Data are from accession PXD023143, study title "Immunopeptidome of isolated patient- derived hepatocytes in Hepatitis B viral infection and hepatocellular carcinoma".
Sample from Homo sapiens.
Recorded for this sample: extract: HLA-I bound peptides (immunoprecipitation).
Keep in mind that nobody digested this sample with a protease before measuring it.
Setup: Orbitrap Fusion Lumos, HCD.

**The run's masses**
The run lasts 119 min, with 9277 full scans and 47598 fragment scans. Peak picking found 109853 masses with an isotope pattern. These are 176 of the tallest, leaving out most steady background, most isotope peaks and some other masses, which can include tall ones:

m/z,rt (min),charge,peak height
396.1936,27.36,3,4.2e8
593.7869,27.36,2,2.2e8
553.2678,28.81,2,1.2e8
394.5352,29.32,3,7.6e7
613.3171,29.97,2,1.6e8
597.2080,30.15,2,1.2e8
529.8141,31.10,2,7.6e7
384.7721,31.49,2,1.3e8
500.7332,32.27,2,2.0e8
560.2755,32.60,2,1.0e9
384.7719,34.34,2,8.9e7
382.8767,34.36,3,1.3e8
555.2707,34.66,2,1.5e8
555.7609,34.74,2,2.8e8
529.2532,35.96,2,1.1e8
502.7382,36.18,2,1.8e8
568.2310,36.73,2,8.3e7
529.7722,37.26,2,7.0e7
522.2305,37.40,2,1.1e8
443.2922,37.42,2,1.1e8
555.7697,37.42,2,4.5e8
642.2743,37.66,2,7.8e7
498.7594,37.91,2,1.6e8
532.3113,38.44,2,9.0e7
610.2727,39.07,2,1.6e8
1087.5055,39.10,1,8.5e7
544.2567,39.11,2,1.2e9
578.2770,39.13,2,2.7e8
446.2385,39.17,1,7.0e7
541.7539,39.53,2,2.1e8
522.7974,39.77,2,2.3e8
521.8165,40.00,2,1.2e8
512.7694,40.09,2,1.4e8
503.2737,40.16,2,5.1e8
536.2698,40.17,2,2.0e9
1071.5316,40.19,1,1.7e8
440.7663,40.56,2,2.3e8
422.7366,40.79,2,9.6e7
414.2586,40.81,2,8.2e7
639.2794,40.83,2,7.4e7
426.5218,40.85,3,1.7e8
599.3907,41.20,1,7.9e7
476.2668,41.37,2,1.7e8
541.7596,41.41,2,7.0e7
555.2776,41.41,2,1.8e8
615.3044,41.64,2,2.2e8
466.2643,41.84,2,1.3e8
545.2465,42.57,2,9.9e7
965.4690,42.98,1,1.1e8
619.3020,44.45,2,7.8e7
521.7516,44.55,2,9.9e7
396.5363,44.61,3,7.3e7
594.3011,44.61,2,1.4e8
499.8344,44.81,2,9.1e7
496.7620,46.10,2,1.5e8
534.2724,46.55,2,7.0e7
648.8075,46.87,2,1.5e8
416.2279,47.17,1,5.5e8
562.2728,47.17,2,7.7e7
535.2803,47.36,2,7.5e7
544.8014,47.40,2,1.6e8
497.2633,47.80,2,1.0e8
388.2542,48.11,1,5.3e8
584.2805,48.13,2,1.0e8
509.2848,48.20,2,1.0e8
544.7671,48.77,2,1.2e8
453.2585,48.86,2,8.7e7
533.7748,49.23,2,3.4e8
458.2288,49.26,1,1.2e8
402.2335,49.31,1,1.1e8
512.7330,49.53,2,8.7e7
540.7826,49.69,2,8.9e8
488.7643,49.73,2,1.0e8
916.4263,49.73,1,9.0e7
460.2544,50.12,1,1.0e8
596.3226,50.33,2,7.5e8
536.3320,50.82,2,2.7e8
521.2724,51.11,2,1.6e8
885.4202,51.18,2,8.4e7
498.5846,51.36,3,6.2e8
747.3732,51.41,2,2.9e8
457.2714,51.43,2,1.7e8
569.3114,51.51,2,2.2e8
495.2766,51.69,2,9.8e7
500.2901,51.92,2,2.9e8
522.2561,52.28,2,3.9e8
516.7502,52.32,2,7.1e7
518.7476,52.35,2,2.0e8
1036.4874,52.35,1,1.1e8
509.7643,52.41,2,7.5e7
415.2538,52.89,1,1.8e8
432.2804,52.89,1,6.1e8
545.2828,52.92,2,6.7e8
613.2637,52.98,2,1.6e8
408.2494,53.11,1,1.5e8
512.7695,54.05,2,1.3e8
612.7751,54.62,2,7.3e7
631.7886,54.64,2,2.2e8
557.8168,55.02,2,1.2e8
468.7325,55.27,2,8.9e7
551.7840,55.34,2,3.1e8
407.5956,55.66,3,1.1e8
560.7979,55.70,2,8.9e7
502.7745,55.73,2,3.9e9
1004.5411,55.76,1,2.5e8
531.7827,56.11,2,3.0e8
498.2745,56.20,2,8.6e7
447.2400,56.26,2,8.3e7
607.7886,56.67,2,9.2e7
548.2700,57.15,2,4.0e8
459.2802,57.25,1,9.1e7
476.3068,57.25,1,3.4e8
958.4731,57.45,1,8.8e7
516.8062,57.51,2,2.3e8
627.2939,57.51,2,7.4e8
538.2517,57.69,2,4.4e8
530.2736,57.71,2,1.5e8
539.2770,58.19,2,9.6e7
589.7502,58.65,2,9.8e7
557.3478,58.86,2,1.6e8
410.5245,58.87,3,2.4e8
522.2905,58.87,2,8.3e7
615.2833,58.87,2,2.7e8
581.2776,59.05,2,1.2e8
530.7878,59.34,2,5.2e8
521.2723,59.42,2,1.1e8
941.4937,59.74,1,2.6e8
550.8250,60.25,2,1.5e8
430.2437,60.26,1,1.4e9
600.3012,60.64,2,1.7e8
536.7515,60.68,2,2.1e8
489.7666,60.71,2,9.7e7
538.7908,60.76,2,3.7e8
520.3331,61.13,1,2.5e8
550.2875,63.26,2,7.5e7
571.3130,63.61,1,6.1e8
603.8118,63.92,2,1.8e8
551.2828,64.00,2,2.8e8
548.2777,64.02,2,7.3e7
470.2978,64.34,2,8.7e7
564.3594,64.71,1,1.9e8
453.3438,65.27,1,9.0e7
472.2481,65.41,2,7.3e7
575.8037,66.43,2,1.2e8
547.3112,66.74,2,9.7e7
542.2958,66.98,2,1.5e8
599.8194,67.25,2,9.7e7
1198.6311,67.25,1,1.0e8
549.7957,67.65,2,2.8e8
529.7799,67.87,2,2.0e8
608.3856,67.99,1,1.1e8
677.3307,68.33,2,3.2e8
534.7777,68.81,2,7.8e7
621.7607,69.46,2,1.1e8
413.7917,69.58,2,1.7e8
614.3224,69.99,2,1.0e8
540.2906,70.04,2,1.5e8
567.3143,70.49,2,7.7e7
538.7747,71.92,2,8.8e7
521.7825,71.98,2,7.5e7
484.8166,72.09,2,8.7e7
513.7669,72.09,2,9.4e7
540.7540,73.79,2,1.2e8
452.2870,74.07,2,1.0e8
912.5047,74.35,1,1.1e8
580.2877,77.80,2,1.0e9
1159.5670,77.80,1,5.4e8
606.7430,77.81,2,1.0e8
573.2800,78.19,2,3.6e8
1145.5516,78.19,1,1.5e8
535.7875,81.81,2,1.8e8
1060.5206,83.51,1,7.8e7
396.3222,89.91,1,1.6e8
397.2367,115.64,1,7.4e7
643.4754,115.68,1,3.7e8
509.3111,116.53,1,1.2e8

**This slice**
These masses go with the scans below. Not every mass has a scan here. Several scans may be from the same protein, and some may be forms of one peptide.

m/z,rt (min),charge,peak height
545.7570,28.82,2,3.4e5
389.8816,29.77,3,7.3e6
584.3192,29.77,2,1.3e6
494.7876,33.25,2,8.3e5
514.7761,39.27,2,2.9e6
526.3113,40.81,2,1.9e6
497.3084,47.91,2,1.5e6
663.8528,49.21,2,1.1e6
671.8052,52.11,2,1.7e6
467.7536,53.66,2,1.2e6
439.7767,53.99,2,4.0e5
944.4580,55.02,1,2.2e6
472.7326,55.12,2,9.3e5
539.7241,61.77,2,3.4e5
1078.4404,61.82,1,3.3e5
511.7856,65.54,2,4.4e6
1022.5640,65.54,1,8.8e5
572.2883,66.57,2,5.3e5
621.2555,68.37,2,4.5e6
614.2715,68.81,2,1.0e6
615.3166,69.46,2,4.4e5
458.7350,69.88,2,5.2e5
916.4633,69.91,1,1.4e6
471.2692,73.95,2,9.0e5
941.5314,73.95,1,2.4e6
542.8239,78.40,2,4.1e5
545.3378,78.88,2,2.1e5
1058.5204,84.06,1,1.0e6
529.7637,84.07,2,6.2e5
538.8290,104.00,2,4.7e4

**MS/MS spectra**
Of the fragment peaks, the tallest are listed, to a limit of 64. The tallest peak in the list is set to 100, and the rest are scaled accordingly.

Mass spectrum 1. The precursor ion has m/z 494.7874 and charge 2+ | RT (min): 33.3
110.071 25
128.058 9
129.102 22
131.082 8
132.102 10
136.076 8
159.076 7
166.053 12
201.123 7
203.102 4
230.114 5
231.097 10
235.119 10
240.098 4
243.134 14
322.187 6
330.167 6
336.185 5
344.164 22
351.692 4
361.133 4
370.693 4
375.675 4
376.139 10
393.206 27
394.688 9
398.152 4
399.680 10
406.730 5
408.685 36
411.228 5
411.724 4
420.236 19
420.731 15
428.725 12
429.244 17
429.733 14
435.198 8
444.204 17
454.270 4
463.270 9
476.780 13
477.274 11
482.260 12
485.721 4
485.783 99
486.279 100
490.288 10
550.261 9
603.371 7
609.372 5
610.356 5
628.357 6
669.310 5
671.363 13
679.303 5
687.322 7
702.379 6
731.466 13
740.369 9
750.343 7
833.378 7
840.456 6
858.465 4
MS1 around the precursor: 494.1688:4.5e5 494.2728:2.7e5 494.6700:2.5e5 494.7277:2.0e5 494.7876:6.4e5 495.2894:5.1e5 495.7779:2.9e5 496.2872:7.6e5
Proposed sequence: QEKLKTEL
Confidence in the match: high
Could also be: none close
Protein: B-cell receptor-associated protein 29 (BCAP29, Q9UHQ4)
Marked peaks: 486.279 (parent-NH3(2+)), 485.783 (parent-H2O(2+)), 420.236 (b7-H2O(2+)), 429.244 (b7(2+)), 420.731 (b7-NH3(2+)), 243.134 (y2-H2O), 731.466 (y6), 482.260 (b4-NH3), 132.102 (y1), 490.288 (y4), 231.097 (TE internal), 603.371 (y5), 610.356 (b5-NH3), 609.372 (b5-H2O), 230.114 (a2), 240.098 (b2-H2O), 203.102 (TE-CO internal)

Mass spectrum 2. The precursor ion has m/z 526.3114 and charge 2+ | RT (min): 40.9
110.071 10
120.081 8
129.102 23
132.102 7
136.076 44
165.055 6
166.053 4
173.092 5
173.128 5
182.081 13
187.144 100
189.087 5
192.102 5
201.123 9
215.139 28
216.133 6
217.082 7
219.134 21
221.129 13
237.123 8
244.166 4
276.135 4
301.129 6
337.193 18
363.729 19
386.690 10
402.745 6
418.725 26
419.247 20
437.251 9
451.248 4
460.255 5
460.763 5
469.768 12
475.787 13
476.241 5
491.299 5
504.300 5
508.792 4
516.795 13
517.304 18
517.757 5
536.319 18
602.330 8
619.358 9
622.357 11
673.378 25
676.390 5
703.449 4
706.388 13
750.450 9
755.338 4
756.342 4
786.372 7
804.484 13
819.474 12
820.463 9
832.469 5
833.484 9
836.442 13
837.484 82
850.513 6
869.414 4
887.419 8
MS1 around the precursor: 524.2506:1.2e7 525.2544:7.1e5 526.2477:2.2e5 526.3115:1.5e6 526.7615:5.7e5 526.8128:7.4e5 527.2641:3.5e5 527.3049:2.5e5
Proposed sequence: TLSKKFQSL
Confidence in the match: high
Could also be: none close
Protein: Golgin subfamily B member 1 (GOLGB1, Q14789)
Marked peaks: 187.144 (a2), 837.484 (y7), 215.139 (b2), 219.134 (y2), 419.247 (y7(2+)), 517.304 (parent-H2O(2+)), 475.787 (y8(2+)), 819.474 (y7-H2O), 622.357 (y5), 833.484 (b7), 750.450 (y6), 201.123 (y2-H2O), 820.463 (y7-NH3), 120.081 (immonium F), 132.102 (y1), 216.133 (SK internal), 491.299 (SKKF internal), 460.763 (b8(2+)), 276.135 (FQ internal)

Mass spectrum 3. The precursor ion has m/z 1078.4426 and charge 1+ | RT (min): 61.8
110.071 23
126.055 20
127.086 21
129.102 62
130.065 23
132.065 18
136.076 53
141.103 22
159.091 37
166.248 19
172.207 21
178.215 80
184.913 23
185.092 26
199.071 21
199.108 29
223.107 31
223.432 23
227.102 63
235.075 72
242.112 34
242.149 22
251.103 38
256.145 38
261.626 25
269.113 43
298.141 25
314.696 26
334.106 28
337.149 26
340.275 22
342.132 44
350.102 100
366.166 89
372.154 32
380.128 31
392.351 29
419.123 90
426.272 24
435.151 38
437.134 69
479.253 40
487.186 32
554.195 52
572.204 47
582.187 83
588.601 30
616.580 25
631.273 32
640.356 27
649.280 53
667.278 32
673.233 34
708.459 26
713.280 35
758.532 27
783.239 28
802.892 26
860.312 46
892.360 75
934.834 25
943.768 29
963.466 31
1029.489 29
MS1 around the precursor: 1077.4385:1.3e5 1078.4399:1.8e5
Proposed sequence: M[+15.9949]SDSYLPSY
Confidence in the match: high
Could also be: none close
Protein: YTH domain-containing family protein 2 (YTHDF2, Q9Y5A9)
Marked peaks: 350.102 (b3), 419.123 (b4-H2O), 366.166 (y3), 582.187 (b5-H2O), 235.075 (b2), 437.134 (b4), 136.076 (immonium Y), 649.280 (b6-CH4SO), 269.113 (y2), 479.253 (y4), 251.103 (y2-H2O), 713.280 (b6)

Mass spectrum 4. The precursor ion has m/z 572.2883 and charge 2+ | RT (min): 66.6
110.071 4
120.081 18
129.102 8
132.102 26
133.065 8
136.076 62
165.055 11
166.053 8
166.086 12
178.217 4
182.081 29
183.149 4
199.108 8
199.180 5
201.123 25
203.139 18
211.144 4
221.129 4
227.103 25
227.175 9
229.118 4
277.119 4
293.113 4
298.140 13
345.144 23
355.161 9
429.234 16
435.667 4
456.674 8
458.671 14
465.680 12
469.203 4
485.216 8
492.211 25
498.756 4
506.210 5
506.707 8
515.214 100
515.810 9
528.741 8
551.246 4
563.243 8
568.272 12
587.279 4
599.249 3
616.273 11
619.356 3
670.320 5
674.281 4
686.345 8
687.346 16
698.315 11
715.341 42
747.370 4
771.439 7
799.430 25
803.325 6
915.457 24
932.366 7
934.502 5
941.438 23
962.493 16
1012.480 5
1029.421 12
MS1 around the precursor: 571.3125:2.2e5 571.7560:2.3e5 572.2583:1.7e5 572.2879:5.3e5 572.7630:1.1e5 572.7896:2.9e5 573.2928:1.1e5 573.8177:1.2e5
Proposed sequence: FPEQNVPEAL
Confidence in the match: fairly high
Could also be: none close
Protein: 2'-5'-oligoadenylate synthase 3 (OAS3, Q9Y6K5)
Marked peaks: 715.341 (b6), 132.102 (y1), 941.438 (b8), 120.081 (immonium F), 203.139 (y2), 429.234 (y4), 687.346 (a6), 298.140 (PEA internal), 568.272 (PEQNV internal), 698.315 (b6-NH3), 616.273 (b5), 355.161 (PEQ internal), 1012.480 (b9), 469.203 (PEQN internal), 599.249 (b5-NH3)

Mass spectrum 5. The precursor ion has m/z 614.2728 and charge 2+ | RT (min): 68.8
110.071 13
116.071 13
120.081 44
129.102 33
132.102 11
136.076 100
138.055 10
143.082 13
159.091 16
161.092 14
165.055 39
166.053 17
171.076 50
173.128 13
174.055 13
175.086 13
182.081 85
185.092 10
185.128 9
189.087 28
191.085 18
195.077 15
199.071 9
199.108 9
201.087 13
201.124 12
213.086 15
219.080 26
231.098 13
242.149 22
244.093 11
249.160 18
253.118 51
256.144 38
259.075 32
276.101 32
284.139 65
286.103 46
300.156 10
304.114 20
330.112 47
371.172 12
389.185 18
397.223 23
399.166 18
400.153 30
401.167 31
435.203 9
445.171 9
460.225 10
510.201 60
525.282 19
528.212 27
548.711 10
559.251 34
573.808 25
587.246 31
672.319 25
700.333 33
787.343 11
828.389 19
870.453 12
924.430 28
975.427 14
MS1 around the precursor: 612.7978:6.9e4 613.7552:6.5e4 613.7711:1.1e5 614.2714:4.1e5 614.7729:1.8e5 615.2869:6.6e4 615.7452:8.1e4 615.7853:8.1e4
Proposed sequence: STDPWIQM[+15.9949]AY
Confidence in the match: high
Could also be: none close
Protein: Lysine-specific histone demethylase 2 (KDM1B, Q8NB78)
Marked peaks: 136.076 (immonium Y), 182.081 (y1), 510.201 (y4-H2O), 253.118 (y2), 171.076 (b2-H2O), 286.103 (b3-H2O), 559.251 (a5), 700.333 (b6), 587.246 (b5), 401.167 (b4), 400.153 (y3), 189.087 (b2), 924.430 (y7), 528.212 (y4), 672.319 (PWIQM[+15.9949] internal), 397.223 (PWI internal), 304.114 (b3), 828.389 (b7), 525.282 (PWIQ internal), 399.166 (DPW internal), 389.185 (IQM[+15.9949] internal), 159.091 (immonium W), 975.427 (b8), 161.092 (a2), 460.225 (IQM[+15.9949]A internal)

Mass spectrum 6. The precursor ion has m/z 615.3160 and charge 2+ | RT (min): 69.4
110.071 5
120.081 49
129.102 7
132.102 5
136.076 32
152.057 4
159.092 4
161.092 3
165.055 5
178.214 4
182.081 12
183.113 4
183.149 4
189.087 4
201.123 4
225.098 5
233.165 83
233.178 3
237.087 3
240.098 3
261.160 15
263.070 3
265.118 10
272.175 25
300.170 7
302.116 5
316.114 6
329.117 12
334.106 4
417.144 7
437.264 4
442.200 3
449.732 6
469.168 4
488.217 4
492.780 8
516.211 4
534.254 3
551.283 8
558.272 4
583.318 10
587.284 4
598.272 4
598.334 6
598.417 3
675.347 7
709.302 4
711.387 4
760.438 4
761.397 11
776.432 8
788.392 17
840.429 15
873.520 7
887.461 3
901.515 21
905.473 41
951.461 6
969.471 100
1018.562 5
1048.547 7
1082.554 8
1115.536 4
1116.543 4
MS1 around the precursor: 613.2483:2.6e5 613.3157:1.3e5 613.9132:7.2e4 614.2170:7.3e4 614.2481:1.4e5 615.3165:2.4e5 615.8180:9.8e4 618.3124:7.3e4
Proposed sequence: FIEERLLM[+15.9949]Y
Confidence in the match: high
Could also be: none close
Protein: Endoribonuclease ZC3H12A (ZC3H12A, Q5D1E8) (or a close relative)
Marked peaks: 969.471 (y7), 233.165 (a2), 120.081 (immonium F), 905.473 (y7-CH4SO), 136.076 (immonium Y), 901.515 (b7), 840.429 (y6), 261.160 (b2), 182.081 (y1), 329.117 (y2), 583.318 (parent-CH4SO(2+)), 265.118 (y2-CH4SO), 776.432 (y6-CH4SO), 1082.554 (y8), 675.347 (b5), 1048.547 (b8), 873.520 (a7), 951.461 (y7-H2O), 1018.562 (y8-CH4SO), 711.387 (y5), 442.200 (y3)

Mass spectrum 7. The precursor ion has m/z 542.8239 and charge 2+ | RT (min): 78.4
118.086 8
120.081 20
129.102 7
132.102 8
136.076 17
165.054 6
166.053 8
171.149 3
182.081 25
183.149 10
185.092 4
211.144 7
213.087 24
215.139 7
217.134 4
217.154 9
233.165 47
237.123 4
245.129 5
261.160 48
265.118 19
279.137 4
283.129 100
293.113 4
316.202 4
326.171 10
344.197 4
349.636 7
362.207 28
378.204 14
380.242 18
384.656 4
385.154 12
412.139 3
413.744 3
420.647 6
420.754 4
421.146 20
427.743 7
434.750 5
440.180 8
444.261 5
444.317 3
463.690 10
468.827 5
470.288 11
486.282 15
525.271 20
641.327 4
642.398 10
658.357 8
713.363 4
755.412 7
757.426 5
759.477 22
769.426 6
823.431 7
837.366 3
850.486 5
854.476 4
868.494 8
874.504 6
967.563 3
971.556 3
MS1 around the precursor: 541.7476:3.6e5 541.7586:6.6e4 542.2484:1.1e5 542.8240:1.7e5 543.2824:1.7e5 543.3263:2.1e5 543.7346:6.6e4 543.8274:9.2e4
Proposed sequence: LPDPFAKVVV
Confidence in the match: high
Could also be: none close
Protein: E3 ubiquitin-protein ligase SMURF2 (SMURF2, Q9HAU4)
Marked peaks: 759.477 (y7), 120.081 (immonium F), 380.242 (y7(2+)), 486.282 (y9(2+)), 326.171 (b3), 183.149 (a2), 642.398 (PFAKVV internal), 217.154 (y2), 868.494 (b8), 118.086 (y1), 211.144 (b2), 769.426 (b7), 874.504 (y8), 434.750 (b8(2+)), 444.261 (PFAK internal), 850.486 (b8-H2O), 641.327 (b6), 967.563 (b9), 971.556 (y9), 444.317 (y4)

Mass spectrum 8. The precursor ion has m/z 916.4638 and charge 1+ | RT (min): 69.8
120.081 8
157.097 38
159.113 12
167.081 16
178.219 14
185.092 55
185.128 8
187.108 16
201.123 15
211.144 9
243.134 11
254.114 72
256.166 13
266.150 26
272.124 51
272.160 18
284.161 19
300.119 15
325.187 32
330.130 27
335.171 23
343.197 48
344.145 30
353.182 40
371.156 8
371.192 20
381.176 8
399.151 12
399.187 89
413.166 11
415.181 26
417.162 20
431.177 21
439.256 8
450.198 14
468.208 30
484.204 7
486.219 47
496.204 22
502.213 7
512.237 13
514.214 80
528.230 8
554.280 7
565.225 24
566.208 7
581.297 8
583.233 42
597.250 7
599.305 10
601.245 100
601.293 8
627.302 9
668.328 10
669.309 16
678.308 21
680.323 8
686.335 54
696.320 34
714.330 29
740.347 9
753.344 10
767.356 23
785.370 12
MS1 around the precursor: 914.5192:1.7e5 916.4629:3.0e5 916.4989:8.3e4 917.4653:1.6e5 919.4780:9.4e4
Proposed sequence: SPSVDDLAL
Confidence in the match: high
Could also be: none close
Protein: Cyclin-D1-binding protein 1 (CCNDBP1, O95273)
Marked peaks: 601.245 (b6), 399.187 (PSVD internal), 514.214 (PSVDD internal), 185.092 (b2), 686.335 (a7), 272.124 (b3), 343.197 (a4), 486.219 (b5), 583.233 (b6-H2O), 353.182 (b4-H2O), 157.097 (a2), 696.320 (b7-H2O), 468.208 (b5-H2O), 344.145 (DDL internal), 714.330 (b7), 330.130 (VDD internal), 266.150 (PSV-H2O internal), 415.181 (DDLA internal), 767.356 (b8-H2O), 371.192 (b4), 417.162 (SVDD internal), 284.161 (PSV internal), 785.370 (b8), 627.302 (PSVDDL internal), 185.128 (y2-H2O)

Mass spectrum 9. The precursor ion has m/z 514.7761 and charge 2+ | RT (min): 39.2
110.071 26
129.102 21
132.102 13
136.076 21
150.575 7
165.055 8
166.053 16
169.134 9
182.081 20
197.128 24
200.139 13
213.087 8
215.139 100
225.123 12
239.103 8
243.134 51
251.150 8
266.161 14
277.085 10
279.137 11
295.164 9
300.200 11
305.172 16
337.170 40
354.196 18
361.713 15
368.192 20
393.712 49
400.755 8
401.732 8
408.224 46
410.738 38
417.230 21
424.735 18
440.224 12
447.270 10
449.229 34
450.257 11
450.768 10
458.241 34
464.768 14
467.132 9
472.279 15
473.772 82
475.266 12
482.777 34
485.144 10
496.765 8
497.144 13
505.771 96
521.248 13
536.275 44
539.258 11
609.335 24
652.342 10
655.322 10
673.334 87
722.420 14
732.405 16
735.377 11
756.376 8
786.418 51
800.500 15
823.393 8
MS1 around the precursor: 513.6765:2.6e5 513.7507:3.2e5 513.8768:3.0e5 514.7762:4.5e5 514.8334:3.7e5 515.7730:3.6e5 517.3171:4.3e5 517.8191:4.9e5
Proposed sequence: ELLHKEM[+15.9949]L
Confidence in the match: high
Could also be: none close
Protein: DNA damage-binding protein 1 (DDB1, Q16531)
Marked peaks: 215.139 (a2), 505.771 (parent-H2O(2+)), 673.334 (y5), 786.418 (y6), 243.134 (b2), 393.712 (y6(2+)), 536.275 (y4), 337.170 (y5(2+)), 449.229 (b7(2+)), 482.777 (parent-CH4SO(2+)), 110.071 (immonium H), 609.335 (y5-CH4SO), 732.405 (b6-H2O), 305.172 (y5-CH4SO(2+)), 361.713 (y6-CH4SO(2+)), 472.279 (y4-CH4SO), 722.420 (y6-CH4SO), 266.161 (HK internal), 132.102 (y1), 475.266 (b4-H2O), 225.123 (b2-H2O), 440.224 (b7-H2O(2+)), 279.137 (y2), 450.257 (y7(2+)), 655.322 (y5-H2O), 277.085 (EM[+15.9949] internal), 251.150 (LH internal)

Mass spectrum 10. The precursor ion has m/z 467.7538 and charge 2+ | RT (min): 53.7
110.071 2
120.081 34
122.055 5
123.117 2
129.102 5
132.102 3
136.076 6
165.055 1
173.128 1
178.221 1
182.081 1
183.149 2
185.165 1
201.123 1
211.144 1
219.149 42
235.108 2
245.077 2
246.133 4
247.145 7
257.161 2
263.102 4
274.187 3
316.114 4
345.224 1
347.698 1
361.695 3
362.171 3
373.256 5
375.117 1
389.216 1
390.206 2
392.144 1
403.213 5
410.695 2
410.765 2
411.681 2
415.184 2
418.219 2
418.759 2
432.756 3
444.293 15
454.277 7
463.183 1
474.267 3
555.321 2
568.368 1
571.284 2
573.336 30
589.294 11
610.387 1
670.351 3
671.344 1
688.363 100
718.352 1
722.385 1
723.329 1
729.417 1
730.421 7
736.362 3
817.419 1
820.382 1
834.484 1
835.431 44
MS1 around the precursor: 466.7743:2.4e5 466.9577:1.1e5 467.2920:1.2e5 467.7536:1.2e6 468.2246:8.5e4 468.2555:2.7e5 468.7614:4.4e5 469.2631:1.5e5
Proposed sequence: VFDEAVRV
Confidence in the match: high
Could also be: none close
Protein: F-box DNA helicase 1 (FBH1, Q8NFZ0)
Marked peaks: 688.363 (y6), 835.431 (y7), 219.149 (a2), 120.081 (immonium F), 573.336 (y5), 444.293 (y4), 247.145 (b2), 373.256 (y3), 316.114 (DEA internal), 263.102 (FD internal), 274.187 (y2), 362.171 (b3), 670.351 (y6-H2O), 415.184 (DEAV internal), 245.077 (DE internal), 555.321 (y5-H2O), 235.108 (FD-CO internal), 257.161 (y2-NH3), 418.219 (y7(2+)), 817.419 (b7), 392.144 (FDE internal), 463.183 (FDEA internal)

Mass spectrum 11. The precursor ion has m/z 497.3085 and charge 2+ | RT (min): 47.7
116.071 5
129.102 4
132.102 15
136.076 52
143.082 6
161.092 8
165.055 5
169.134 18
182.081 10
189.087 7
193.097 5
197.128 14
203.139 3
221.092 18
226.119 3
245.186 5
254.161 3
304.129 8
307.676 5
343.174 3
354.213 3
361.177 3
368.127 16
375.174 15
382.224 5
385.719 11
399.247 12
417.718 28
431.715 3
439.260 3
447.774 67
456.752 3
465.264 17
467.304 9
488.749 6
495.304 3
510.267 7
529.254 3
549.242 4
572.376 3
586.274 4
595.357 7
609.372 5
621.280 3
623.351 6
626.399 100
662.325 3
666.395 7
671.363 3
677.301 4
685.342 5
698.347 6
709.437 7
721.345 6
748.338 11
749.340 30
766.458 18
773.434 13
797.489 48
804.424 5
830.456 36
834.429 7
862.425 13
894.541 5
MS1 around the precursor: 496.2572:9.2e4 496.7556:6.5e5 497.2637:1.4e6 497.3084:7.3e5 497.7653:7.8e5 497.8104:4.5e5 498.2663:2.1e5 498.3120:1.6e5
Proposed sequence: VPPQKLQAL
Confidence in the match: fairly high
Could also be: none close
Protein: Protein lin-7 homolog C (LIN7C, Q9NUP9)
Marked peaks: 447.774 (y8(2+)), 797.489 (y7), 169.134 (a2), 132.102 (y1), 197.128 (b2), 399.247 (y7(2+)), 666.395 (PQKLQA internal), 595.357 (PQKLQ internal), 894.541 (y8), 354.213 (PQK internal), 439.260 (y8-NH3(2+)), 203.139 (y2), 572.376 (y5)
Likely also present: YGM[+15.9949]PRQIL, 2+, precursor 497.26. Ions: 221.092 (b2), 245.186 (y2), 368.127 (b3), 621.280 (b5), 626.399 (y5), 749.340 (b6), 773.434 (y6), 830.456 (y7), 862.425 (b7)

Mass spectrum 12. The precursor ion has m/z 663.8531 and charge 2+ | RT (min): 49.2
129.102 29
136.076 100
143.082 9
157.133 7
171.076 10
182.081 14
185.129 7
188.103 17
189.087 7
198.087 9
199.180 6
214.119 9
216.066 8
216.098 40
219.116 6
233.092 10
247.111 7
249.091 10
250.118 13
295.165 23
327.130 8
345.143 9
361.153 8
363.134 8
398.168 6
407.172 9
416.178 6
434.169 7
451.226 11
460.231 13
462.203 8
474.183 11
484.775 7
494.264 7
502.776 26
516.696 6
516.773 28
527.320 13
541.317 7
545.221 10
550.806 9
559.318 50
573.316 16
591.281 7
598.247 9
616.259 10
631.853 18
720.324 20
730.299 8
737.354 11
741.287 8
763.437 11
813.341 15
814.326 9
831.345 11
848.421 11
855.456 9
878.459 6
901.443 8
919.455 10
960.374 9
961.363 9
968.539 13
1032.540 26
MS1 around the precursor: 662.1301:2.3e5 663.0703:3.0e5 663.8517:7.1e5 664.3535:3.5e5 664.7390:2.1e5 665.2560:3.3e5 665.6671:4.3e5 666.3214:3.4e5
Proposed sequence: KTDM[+15.9949]VEKALLY
Confidence in the match: high
Could also be: none close
Protein: Unconventional myosin-Id (MYO1D, O94832)
Marked peaks: 136.076 (immonium Y), 516.773 (b9(2+)), 1032.540 (b9), 295.165 (y2), 720.324 (b6), 631.853 (parent-CH4SO(2+)), 573.316 (b10(2+)), 182.081 (y1), 460.231 (b8(2+)), 968.539 (b9-CH4SO), 848.421 (b7), 451.226 (b8-H2O(2+)), 919.455 (b8), 855.456 (b8-CH4SO), 901.443 (b8-H2O), 591.281 (b5)

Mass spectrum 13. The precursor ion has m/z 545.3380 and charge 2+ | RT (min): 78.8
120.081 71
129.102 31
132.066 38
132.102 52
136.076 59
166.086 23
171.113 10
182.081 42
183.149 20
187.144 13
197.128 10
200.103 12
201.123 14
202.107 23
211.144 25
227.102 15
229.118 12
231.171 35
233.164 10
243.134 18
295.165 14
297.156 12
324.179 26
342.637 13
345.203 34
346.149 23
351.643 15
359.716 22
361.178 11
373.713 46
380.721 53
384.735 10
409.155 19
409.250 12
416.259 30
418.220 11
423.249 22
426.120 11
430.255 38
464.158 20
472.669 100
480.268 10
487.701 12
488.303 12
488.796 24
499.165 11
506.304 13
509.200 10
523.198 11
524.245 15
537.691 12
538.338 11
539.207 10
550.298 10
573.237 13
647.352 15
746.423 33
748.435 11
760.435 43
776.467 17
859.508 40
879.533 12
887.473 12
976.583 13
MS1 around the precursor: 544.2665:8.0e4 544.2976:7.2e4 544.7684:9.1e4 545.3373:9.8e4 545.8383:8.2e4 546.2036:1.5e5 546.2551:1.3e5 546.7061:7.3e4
Proposed sequence: LPELVHAVVL
Confidence in the match: fairly high
Could also be: none close
Protein: Sestrin-3 (SESN3, P58005)
Marked peaks: 380.721 (b7(2+)), 132.102 (y1), 760.435 (b7), 859.508 (b8), 430.255 (b8(2+)), 231.171 (y2), 345.203 (b6(2+)), 211.144 (b2), 488.796 (y9(2+)), 183.149 (a2), 647.352 (PELVHA internal), 976.583 (y9), 879.533 (y8), 538.338 (y5)

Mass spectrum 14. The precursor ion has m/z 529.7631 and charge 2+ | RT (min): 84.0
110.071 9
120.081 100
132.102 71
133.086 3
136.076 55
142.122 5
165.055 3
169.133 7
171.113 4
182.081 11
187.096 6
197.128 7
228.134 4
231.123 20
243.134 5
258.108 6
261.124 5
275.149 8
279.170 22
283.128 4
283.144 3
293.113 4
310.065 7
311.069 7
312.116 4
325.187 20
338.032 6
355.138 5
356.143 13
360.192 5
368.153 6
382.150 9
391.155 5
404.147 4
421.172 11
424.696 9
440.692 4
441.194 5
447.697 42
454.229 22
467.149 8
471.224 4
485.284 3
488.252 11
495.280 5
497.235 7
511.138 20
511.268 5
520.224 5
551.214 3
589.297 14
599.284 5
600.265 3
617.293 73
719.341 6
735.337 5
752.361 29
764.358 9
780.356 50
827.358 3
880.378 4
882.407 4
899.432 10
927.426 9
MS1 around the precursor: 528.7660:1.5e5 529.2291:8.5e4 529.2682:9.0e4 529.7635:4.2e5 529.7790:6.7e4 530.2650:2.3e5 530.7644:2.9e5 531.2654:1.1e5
Proposed sequence: YPVQEYFL
Confidence in the match: fairly high
Could also be: none close
Protein: ATP-dependent RNA helicase A (DHX9, Q08211)
Marked peaks: 120.081 (immonium F), 617.293 (b5), 132.102 (y1), 136.076 (immonium Y), 780.356 (b6), 752.361 (a6), 454.229 (PVQE internal), 279.170 (y2), 325.187 (PVQ internal), 589.297 (a5), 421.172 (QEY internal), 488.252 (b4), 899.432 (a7), 927.426 (b7), 764.358 (PVQEYF internal), 197.128 (PV internal), 169.133 (PV-CO internal), 258.108 (QE internal), 261.124 (b2), 599.284 (b5-H2O), 360.192 (b3), 293.113 (EY internal), 471.224 (b4-NH3), 228.134 (VQ internal), 600.265 (b5-NH3)

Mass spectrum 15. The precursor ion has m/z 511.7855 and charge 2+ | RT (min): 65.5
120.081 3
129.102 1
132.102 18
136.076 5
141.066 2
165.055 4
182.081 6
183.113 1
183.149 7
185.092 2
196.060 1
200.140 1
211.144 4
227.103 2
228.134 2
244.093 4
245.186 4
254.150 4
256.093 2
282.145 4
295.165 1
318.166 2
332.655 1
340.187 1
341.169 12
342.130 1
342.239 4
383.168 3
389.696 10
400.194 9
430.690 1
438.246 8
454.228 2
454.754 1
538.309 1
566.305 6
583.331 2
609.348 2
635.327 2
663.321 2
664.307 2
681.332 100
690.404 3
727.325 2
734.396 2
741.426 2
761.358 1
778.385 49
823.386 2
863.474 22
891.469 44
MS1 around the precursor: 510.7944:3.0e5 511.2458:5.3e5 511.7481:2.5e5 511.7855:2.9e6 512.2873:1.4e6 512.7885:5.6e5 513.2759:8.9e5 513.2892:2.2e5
Proposed sequence: [-17.0265]-QAVRQDPLL
Confidence in the match: high
Could also be: none close
Protein: Sorting nexin-17 (SNX17, Q15036)
Marked peaks: 681.332 (b6), 778.385 (b7), 891.469 (b8), 863.474 (a8), 132.102 (y1), 341.169 (b6(2+)), 389.696 (b7(2+)), 400.194 (RQD internal), 438.246 (b4), 183.149 (PL-CO internal), 566.305 (b5), 282.145 (b3), 342.239 (y3), 254.150 (a3), 244.093 (QD internal), 211.144 (PL internal), 245.186 (y2), 664.307 (b6-NH3), 663.321 (b6-H2O), 454.228 (QDPL internal), 741.426 (y6), 761.358 (b7-NH3), 332.655 (b6-NH3(2+)), 538.309 (a5)

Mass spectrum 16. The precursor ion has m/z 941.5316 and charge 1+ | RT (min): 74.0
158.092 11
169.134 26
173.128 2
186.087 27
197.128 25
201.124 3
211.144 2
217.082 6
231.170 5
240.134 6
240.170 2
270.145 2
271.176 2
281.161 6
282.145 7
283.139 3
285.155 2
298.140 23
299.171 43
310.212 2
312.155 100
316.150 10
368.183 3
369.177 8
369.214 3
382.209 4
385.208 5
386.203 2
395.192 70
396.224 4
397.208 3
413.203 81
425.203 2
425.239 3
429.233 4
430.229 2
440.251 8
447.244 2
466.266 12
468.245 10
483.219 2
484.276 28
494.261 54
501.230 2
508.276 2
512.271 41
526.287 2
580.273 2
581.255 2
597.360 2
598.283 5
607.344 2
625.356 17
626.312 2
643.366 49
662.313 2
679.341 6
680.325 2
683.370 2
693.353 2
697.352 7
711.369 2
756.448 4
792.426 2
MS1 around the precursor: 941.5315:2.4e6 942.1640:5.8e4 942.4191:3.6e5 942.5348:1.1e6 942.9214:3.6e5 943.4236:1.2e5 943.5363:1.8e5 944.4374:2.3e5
Proposed sequence: NAIPVDTVL
Confidence in the match: high
Could also be: none close
Protein: F-box DNA helicase 1 (FBH1, Q8NFZ0)
Marked peaks: 312.155 (PVD internal), 413.203 (PVDT internal), 643.366 (y6), 299.171 (b3), 512.271 (PVDTV internal), 186.087 (b2), 298.140 (VDT-H2O internal), 625.356 (y6-H2O), 158.092 (a2), 316.150 (VDT internal), 231.170 (y2), 396.224 (b4), 756.448 (y7), 429.233 (y4-H2O), 425.239 (IPVD internal), 711.369 (b7), 792.426 (b8-H2O), 693.353 (b7-H2O), 683.370 (a7), 271.176 (a3), 447.244 (y4), 310.212 (IPV internal)

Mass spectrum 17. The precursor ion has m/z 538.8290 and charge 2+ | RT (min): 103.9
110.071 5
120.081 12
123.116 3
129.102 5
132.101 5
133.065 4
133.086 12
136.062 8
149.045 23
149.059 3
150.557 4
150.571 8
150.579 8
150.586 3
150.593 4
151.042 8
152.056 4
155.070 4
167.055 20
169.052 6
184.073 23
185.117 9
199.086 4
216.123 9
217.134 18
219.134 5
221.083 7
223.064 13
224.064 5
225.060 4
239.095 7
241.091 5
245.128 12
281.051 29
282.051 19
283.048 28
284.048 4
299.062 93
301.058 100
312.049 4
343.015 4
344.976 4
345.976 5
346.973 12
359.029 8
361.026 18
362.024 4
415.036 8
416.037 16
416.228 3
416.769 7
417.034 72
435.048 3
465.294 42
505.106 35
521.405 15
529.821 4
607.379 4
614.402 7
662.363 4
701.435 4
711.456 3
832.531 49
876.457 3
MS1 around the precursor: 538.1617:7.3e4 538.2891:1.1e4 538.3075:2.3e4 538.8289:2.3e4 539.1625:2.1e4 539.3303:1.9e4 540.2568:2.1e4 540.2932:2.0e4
Proposed sequence: FPPKKLFSL
Confidence in the match: high
Could also be: none close
Protein: Sorting nexin-17 (SNX17, Q15036)
Marked peaks: 832.531 (y7), 465.294 (y8(2+)), 217.134 (a2), 245.128 (b2), 120.081 (immonium F), 416.769 (y7(2+)), 219.134 (y2), 132.101 (y1), 529.821 (parent-H2O(2+)), 607.379 (y5), 711.456 (b6)

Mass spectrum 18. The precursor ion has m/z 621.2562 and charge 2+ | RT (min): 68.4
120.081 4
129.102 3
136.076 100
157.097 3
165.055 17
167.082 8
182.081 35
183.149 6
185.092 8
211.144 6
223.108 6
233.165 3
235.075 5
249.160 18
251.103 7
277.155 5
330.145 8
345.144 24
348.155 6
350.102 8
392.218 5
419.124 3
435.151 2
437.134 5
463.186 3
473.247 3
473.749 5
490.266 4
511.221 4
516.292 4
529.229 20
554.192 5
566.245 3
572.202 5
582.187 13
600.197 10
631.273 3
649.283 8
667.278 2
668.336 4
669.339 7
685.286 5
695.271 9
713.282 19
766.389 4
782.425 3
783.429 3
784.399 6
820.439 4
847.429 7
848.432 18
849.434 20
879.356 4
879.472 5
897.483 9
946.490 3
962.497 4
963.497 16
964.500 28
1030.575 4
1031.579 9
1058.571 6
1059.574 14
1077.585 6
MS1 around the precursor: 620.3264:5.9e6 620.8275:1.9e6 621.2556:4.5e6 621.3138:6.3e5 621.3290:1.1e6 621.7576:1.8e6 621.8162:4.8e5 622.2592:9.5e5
Relative to scan 3, the neutral mass is about 163.06 Da heavier. Recurring here: scan 3's b2, b3, b4 and b6. Moved by the same mass: that scan's y3 to 529.229 (y4 here).
Proposed sequence: M[+15.9949]SDSYLPSYY
Confidence in the match: high
Could also be: none close
Protein: YTH domain-containing family protein 2 (YTHDF2, Q9Y5A9)
Marked peaks: 136.076 (immonium Y), 182.081 (y1), 345.144 (y2), 529.229 (y4), 713.282 (b6), 249.160 (YL-CO internal), 582.187 (b5-H2O), 600.197 (b5), 695.271 (b6-H2O), 330.145 (PSY-H2O internal), 649.283 (b6-CH4SO), 167.082 (PS-H2O internal), 350.102 (b3), 185.092 (PS internal), 251.103 (SY internal), 223.108 (SY-CO internal), 183.149 (LP-CO internal), 211.144 (LP internal), 348.155 (PSY internal), 685.286 (a6), 437.134 (b4), 277.155 (YL internal), 235.075 (b2), 572.202 (a5), 879.356 (b8-H2O), 511.221 (y4-H2O), 419.124 (b4-H2O), 157.097 (PS-CO internal)

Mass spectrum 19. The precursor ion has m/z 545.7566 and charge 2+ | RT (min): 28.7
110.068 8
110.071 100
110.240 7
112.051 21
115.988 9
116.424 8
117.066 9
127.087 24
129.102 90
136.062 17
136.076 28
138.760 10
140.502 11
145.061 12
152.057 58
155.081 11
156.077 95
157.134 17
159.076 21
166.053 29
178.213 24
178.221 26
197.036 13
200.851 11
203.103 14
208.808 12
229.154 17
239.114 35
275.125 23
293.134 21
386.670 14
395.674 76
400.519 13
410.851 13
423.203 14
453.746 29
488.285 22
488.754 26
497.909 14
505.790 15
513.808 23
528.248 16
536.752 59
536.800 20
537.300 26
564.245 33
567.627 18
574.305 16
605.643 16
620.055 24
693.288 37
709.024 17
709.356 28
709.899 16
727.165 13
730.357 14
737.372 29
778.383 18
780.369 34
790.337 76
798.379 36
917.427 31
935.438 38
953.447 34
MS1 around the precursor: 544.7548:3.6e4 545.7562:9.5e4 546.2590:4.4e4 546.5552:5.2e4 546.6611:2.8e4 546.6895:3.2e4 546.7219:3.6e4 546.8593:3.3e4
Proposed sequence: HTDYPALHH
Confidence in the match: fairly high
Could also be: none close
Protein: Gamma-butyrobetaine dioxygenase (BBOX1, O75936)
Marked peaks: 110.071 (immonium H), 156.077 (y1), 536.752 (parent-H2O(2+)), 935.438 (b8), 798.379 (b7), 239.114 (b2), 780.369 (b7-H2O), 953.447 (y8), 917.427 (b8-H2O), 737.372 (y6), 136.076 (immonium Y), 275.125 (y2-H2O), 293.134 (y2), 574.305 (y5)

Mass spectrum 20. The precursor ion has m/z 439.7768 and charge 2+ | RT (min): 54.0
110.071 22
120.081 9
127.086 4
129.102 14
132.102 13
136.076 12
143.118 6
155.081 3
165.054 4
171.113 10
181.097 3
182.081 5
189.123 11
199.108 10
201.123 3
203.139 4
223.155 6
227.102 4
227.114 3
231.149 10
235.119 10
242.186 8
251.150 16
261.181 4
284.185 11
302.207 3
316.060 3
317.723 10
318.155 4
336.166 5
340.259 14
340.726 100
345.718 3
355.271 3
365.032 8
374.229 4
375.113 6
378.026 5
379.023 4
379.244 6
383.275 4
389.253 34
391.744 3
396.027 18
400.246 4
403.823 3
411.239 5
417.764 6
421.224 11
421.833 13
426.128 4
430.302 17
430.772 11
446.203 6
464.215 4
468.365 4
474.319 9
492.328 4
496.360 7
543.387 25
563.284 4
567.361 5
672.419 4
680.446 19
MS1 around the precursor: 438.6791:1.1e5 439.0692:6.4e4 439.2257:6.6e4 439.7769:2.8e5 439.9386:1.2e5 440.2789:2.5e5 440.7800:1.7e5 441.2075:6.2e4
Proposed sequence: TPHLKLGL
Confidence in the match: high
Could also be: none close
Protein: CBY1-interacting BAR domain-containing protein 1 (CIBAR1, A1XBS5)
Marked peaks: 340.726 (y6(2+)), 389.253 (y7(2+)), 543.387 (y5), 110.071 (immonium H), 680.446 (y6), 430.302 (y4), 251.150 (HL internal), 132.102 (y1), 189.123 (y2), 430.772 (parent-H2O(2+)), 199.108 (b2), 235.119 (PH internal), 171.113 (a2), 242.186 (LK internal), 223.155 (HL-CO internal), 379.244 (HLK internal), 336.166 (b3), 492.328 (HLKL internal), 318.155 (b3-H2O), 672.419 (b6-H2O), 374.229 (b7(2+)), 345.718 (b6(2+)), 302.207 (y3), 355.271 (LKL internal), 181.097 (b2-H2O)

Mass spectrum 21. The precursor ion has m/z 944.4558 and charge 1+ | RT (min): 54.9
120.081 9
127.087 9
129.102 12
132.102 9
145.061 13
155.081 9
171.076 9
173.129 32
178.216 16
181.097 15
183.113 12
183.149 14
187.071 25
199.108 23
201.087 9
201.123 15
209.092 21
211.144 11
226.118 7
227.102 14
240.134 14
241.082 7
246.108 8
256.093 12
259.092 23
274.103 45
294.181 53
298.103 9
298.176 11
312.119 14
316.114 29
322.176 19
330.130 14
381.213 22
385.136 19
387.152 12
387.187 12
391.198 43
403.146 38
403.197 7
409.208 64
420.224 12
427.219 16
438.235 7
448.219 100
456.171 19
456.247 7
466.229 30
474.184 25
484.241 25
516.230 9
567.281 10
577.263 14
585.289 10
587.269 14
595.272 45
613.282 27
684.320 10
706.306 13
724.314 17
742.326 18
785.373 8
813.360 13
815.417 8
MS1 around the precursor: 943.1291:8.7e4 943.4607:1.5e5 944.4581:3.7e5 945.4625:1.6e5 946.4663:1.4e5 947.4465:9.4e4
Proposed sequence: EPLSGEEAL
Confidence in the match: high
Could also be: none close
Protein: Cohesin subunit SA-2 (STAG2, Q8N3U4)
Marked peaks: 409.208 (b4-H2O), 274.103 (SGE internal), 595.272 (b6-H2O), 403.146 (SGEE internal), 466.229 (b5-H2O), 316.114 (GEE internal), 613.282 (b6), 484.241 (b5), 199.108 (a2), 742.326 (b7), 724.314 (b7-H2O), 427.219 (b4), 227.102 (b2), 312.119 (EEA-H2O internal), 330.130 (EEA internal), 587.269 (y6-H2O), 813.360 (b8), 387.152 (GEEA internal), 387.187 (LSGE internal), 256.093 (SGE-H2O internal), 298.176 (PLS internal), 585.289 (a6), 298.103 (GEE-H2O internal), 132.102 (y1), 815.417 (y8), 785.373 (a8), 456.247 (a5)

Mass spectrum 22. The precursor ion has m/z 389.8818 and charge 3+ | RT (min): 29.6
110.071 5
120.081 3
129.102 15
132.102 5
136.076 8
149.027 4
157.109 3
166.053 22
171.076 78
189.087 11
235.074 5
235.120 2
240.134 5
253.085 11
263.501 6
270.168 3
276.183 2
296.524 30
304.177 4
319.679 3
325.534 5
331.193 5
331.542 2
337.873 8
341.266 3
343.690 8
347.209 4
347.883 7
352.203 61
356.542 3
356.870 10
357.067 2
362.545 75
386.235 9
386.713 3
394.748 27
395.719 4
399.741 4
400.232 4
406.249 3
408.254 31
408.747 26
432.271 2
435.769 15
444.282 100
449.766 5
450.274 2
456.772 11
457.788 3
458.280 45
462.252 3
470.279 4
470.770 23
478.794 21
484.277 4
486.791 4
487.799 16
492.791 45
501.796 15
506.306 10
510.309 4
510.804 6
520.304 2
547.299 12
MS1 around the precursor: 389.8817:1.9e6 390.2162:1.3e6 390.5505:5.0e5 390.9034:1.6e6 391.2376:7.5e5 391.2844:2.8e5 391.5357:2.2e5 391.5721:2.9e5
Proposed sequence: RFKDRIVSM[+15.9949]
Confidence in the match: high
Could also be: none close
Protein: Cohesin subunit SA-2 (STAG2, Q8N3U4) (or a close relative)
Marked peaks: 352.203 (b5(2+)), 492.791 (b8-H2O(2+)), 458.280 (b7(2+)), 408.747 (b6(2+)), 166.053 (y1), 501.796 (b8(2+)), 547.299 (b4), 189.087 (y2-CH4SO), 253.085 (y2), 343.690 (b5-NH3(2+)), 235.074 (y2-H2O), 449.766 (b7-NH3(2+)), 399.741 (b6-H2O(2+)), 304.177 (b2), 400.232 (b6-NH3(2+)), 120.081 (immonium F), 432.271 (b3), 276.183 (a2)

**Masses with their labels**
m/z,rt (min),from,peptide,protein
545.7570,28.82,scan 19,HTDYPALHH,BBOX1
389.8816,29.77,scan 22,RFKDRIVSM[+15.9949],STAG2 (or a close relative)
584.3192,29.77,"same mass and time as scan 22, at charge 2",RFKDRIVSM[+15.9949],STAG2 (or a close relative)
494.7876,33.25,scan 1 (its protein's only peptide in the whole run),QEKLKTEL,BCAP29 (rests on one peptide)
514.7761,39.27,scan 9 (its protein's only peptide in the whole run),ELLHKEM[+15.9949]L,DDB1 (rests on one peptide)
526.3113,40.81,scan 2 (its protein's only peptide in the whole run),TLSKKFQSL,GOLGB1 (rests on one peptide)
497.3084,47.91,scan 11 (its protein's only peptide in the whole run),VPPQKLQAL,LIN7C (rests on one peptide)
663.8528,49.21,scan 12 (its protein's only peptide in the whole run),KTDM[+15.9949]VEKALLY,MYO1D (rests on one peptide)
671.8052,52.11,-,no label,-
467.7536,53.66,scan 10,VFDEAVRV,FBH1
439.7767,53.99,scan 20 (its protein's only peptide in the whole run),TPHLKLGL,CIBAR1 (rests on one peptide)
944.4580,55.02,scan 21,EPLSGEEAL,STAG2
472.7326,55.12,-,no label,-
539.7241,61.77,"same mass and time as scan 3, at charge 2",M[+15.9949]SDSYLPSY,YTHDF2
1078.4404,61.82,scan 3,M[+15.9949]SDSYLPSY,YTHDF2
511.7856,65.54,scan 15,[-17.0265]-QAVRQDPLL,SNX17
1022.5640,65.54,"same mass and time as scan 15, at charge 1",[-17.0265]-QAVRQDPLL,SNX17
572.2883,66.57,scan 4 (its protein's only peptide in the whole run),FPEQNVPEAL,OAS3 (rests on one peptide)
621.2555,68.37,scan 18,M[+15.9949]SDSYLPSYY,YTHDF2
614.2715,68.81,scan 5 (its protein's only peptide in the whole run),STDPWIQM[+15.9949]AY,KDM1B (rests on one peptide)
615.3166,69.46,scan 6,FIEERLLM[+15.9949]Y,ZC3H12A (or a close relative)
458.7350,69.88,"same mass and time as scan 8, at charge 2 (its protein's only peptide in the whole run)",SPSVDDLAL,CCNDBP1 (rests on one peptide)
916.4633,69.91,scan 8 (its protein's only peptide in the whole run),SPSVDDLAL,CCNDBP1 (rests on one peptide)
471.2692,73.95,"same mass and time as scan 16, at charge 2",NAIPVDTVL,FBH1
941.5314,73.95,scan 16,NAIPVDTVL,FBH1
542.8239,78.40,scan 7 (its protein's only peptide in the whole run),LPDPFAKVVV,SMURF2 (rests on one peptide)
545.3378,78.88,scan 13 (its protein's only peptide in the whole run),LPELVHAVVL,SESN3 (rests on one peptide)
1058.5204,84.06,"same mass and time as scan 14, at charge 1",YPVQEYFL,DHX9
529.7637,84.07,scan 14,YPVQEYFL,DHX9
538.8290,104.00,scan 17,FPPKKLFSL,SNX17

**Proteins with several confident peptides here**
- Scans 3 and 18: 2 peptides of YTH domain-containing family protein 2 (YTHDF2, Q9Y5A9). These scans cover residues 51-60 of its 579 residues.
- Scans 10 and 16: 2 peptides of F-box DNA helicase 1 (FBH1, Q8NFZ0). These scans cover residues 754-761 and 970-978 of its 1043 residues.
- Scans 15 and 17: 2 peptides of Sorting nexin-17 (SNX17, Q15036). These scans cover residues 59-67 and 84-92 of its 470 residues.
- Scans 21 and 22: 2 peptides of Cohesin subunit SA-2 (STAG2, Q8N3U4). These scans cover residues 370-378 and 505-513 of its 1231 residues. 1 of the peptides could also come from a close relative.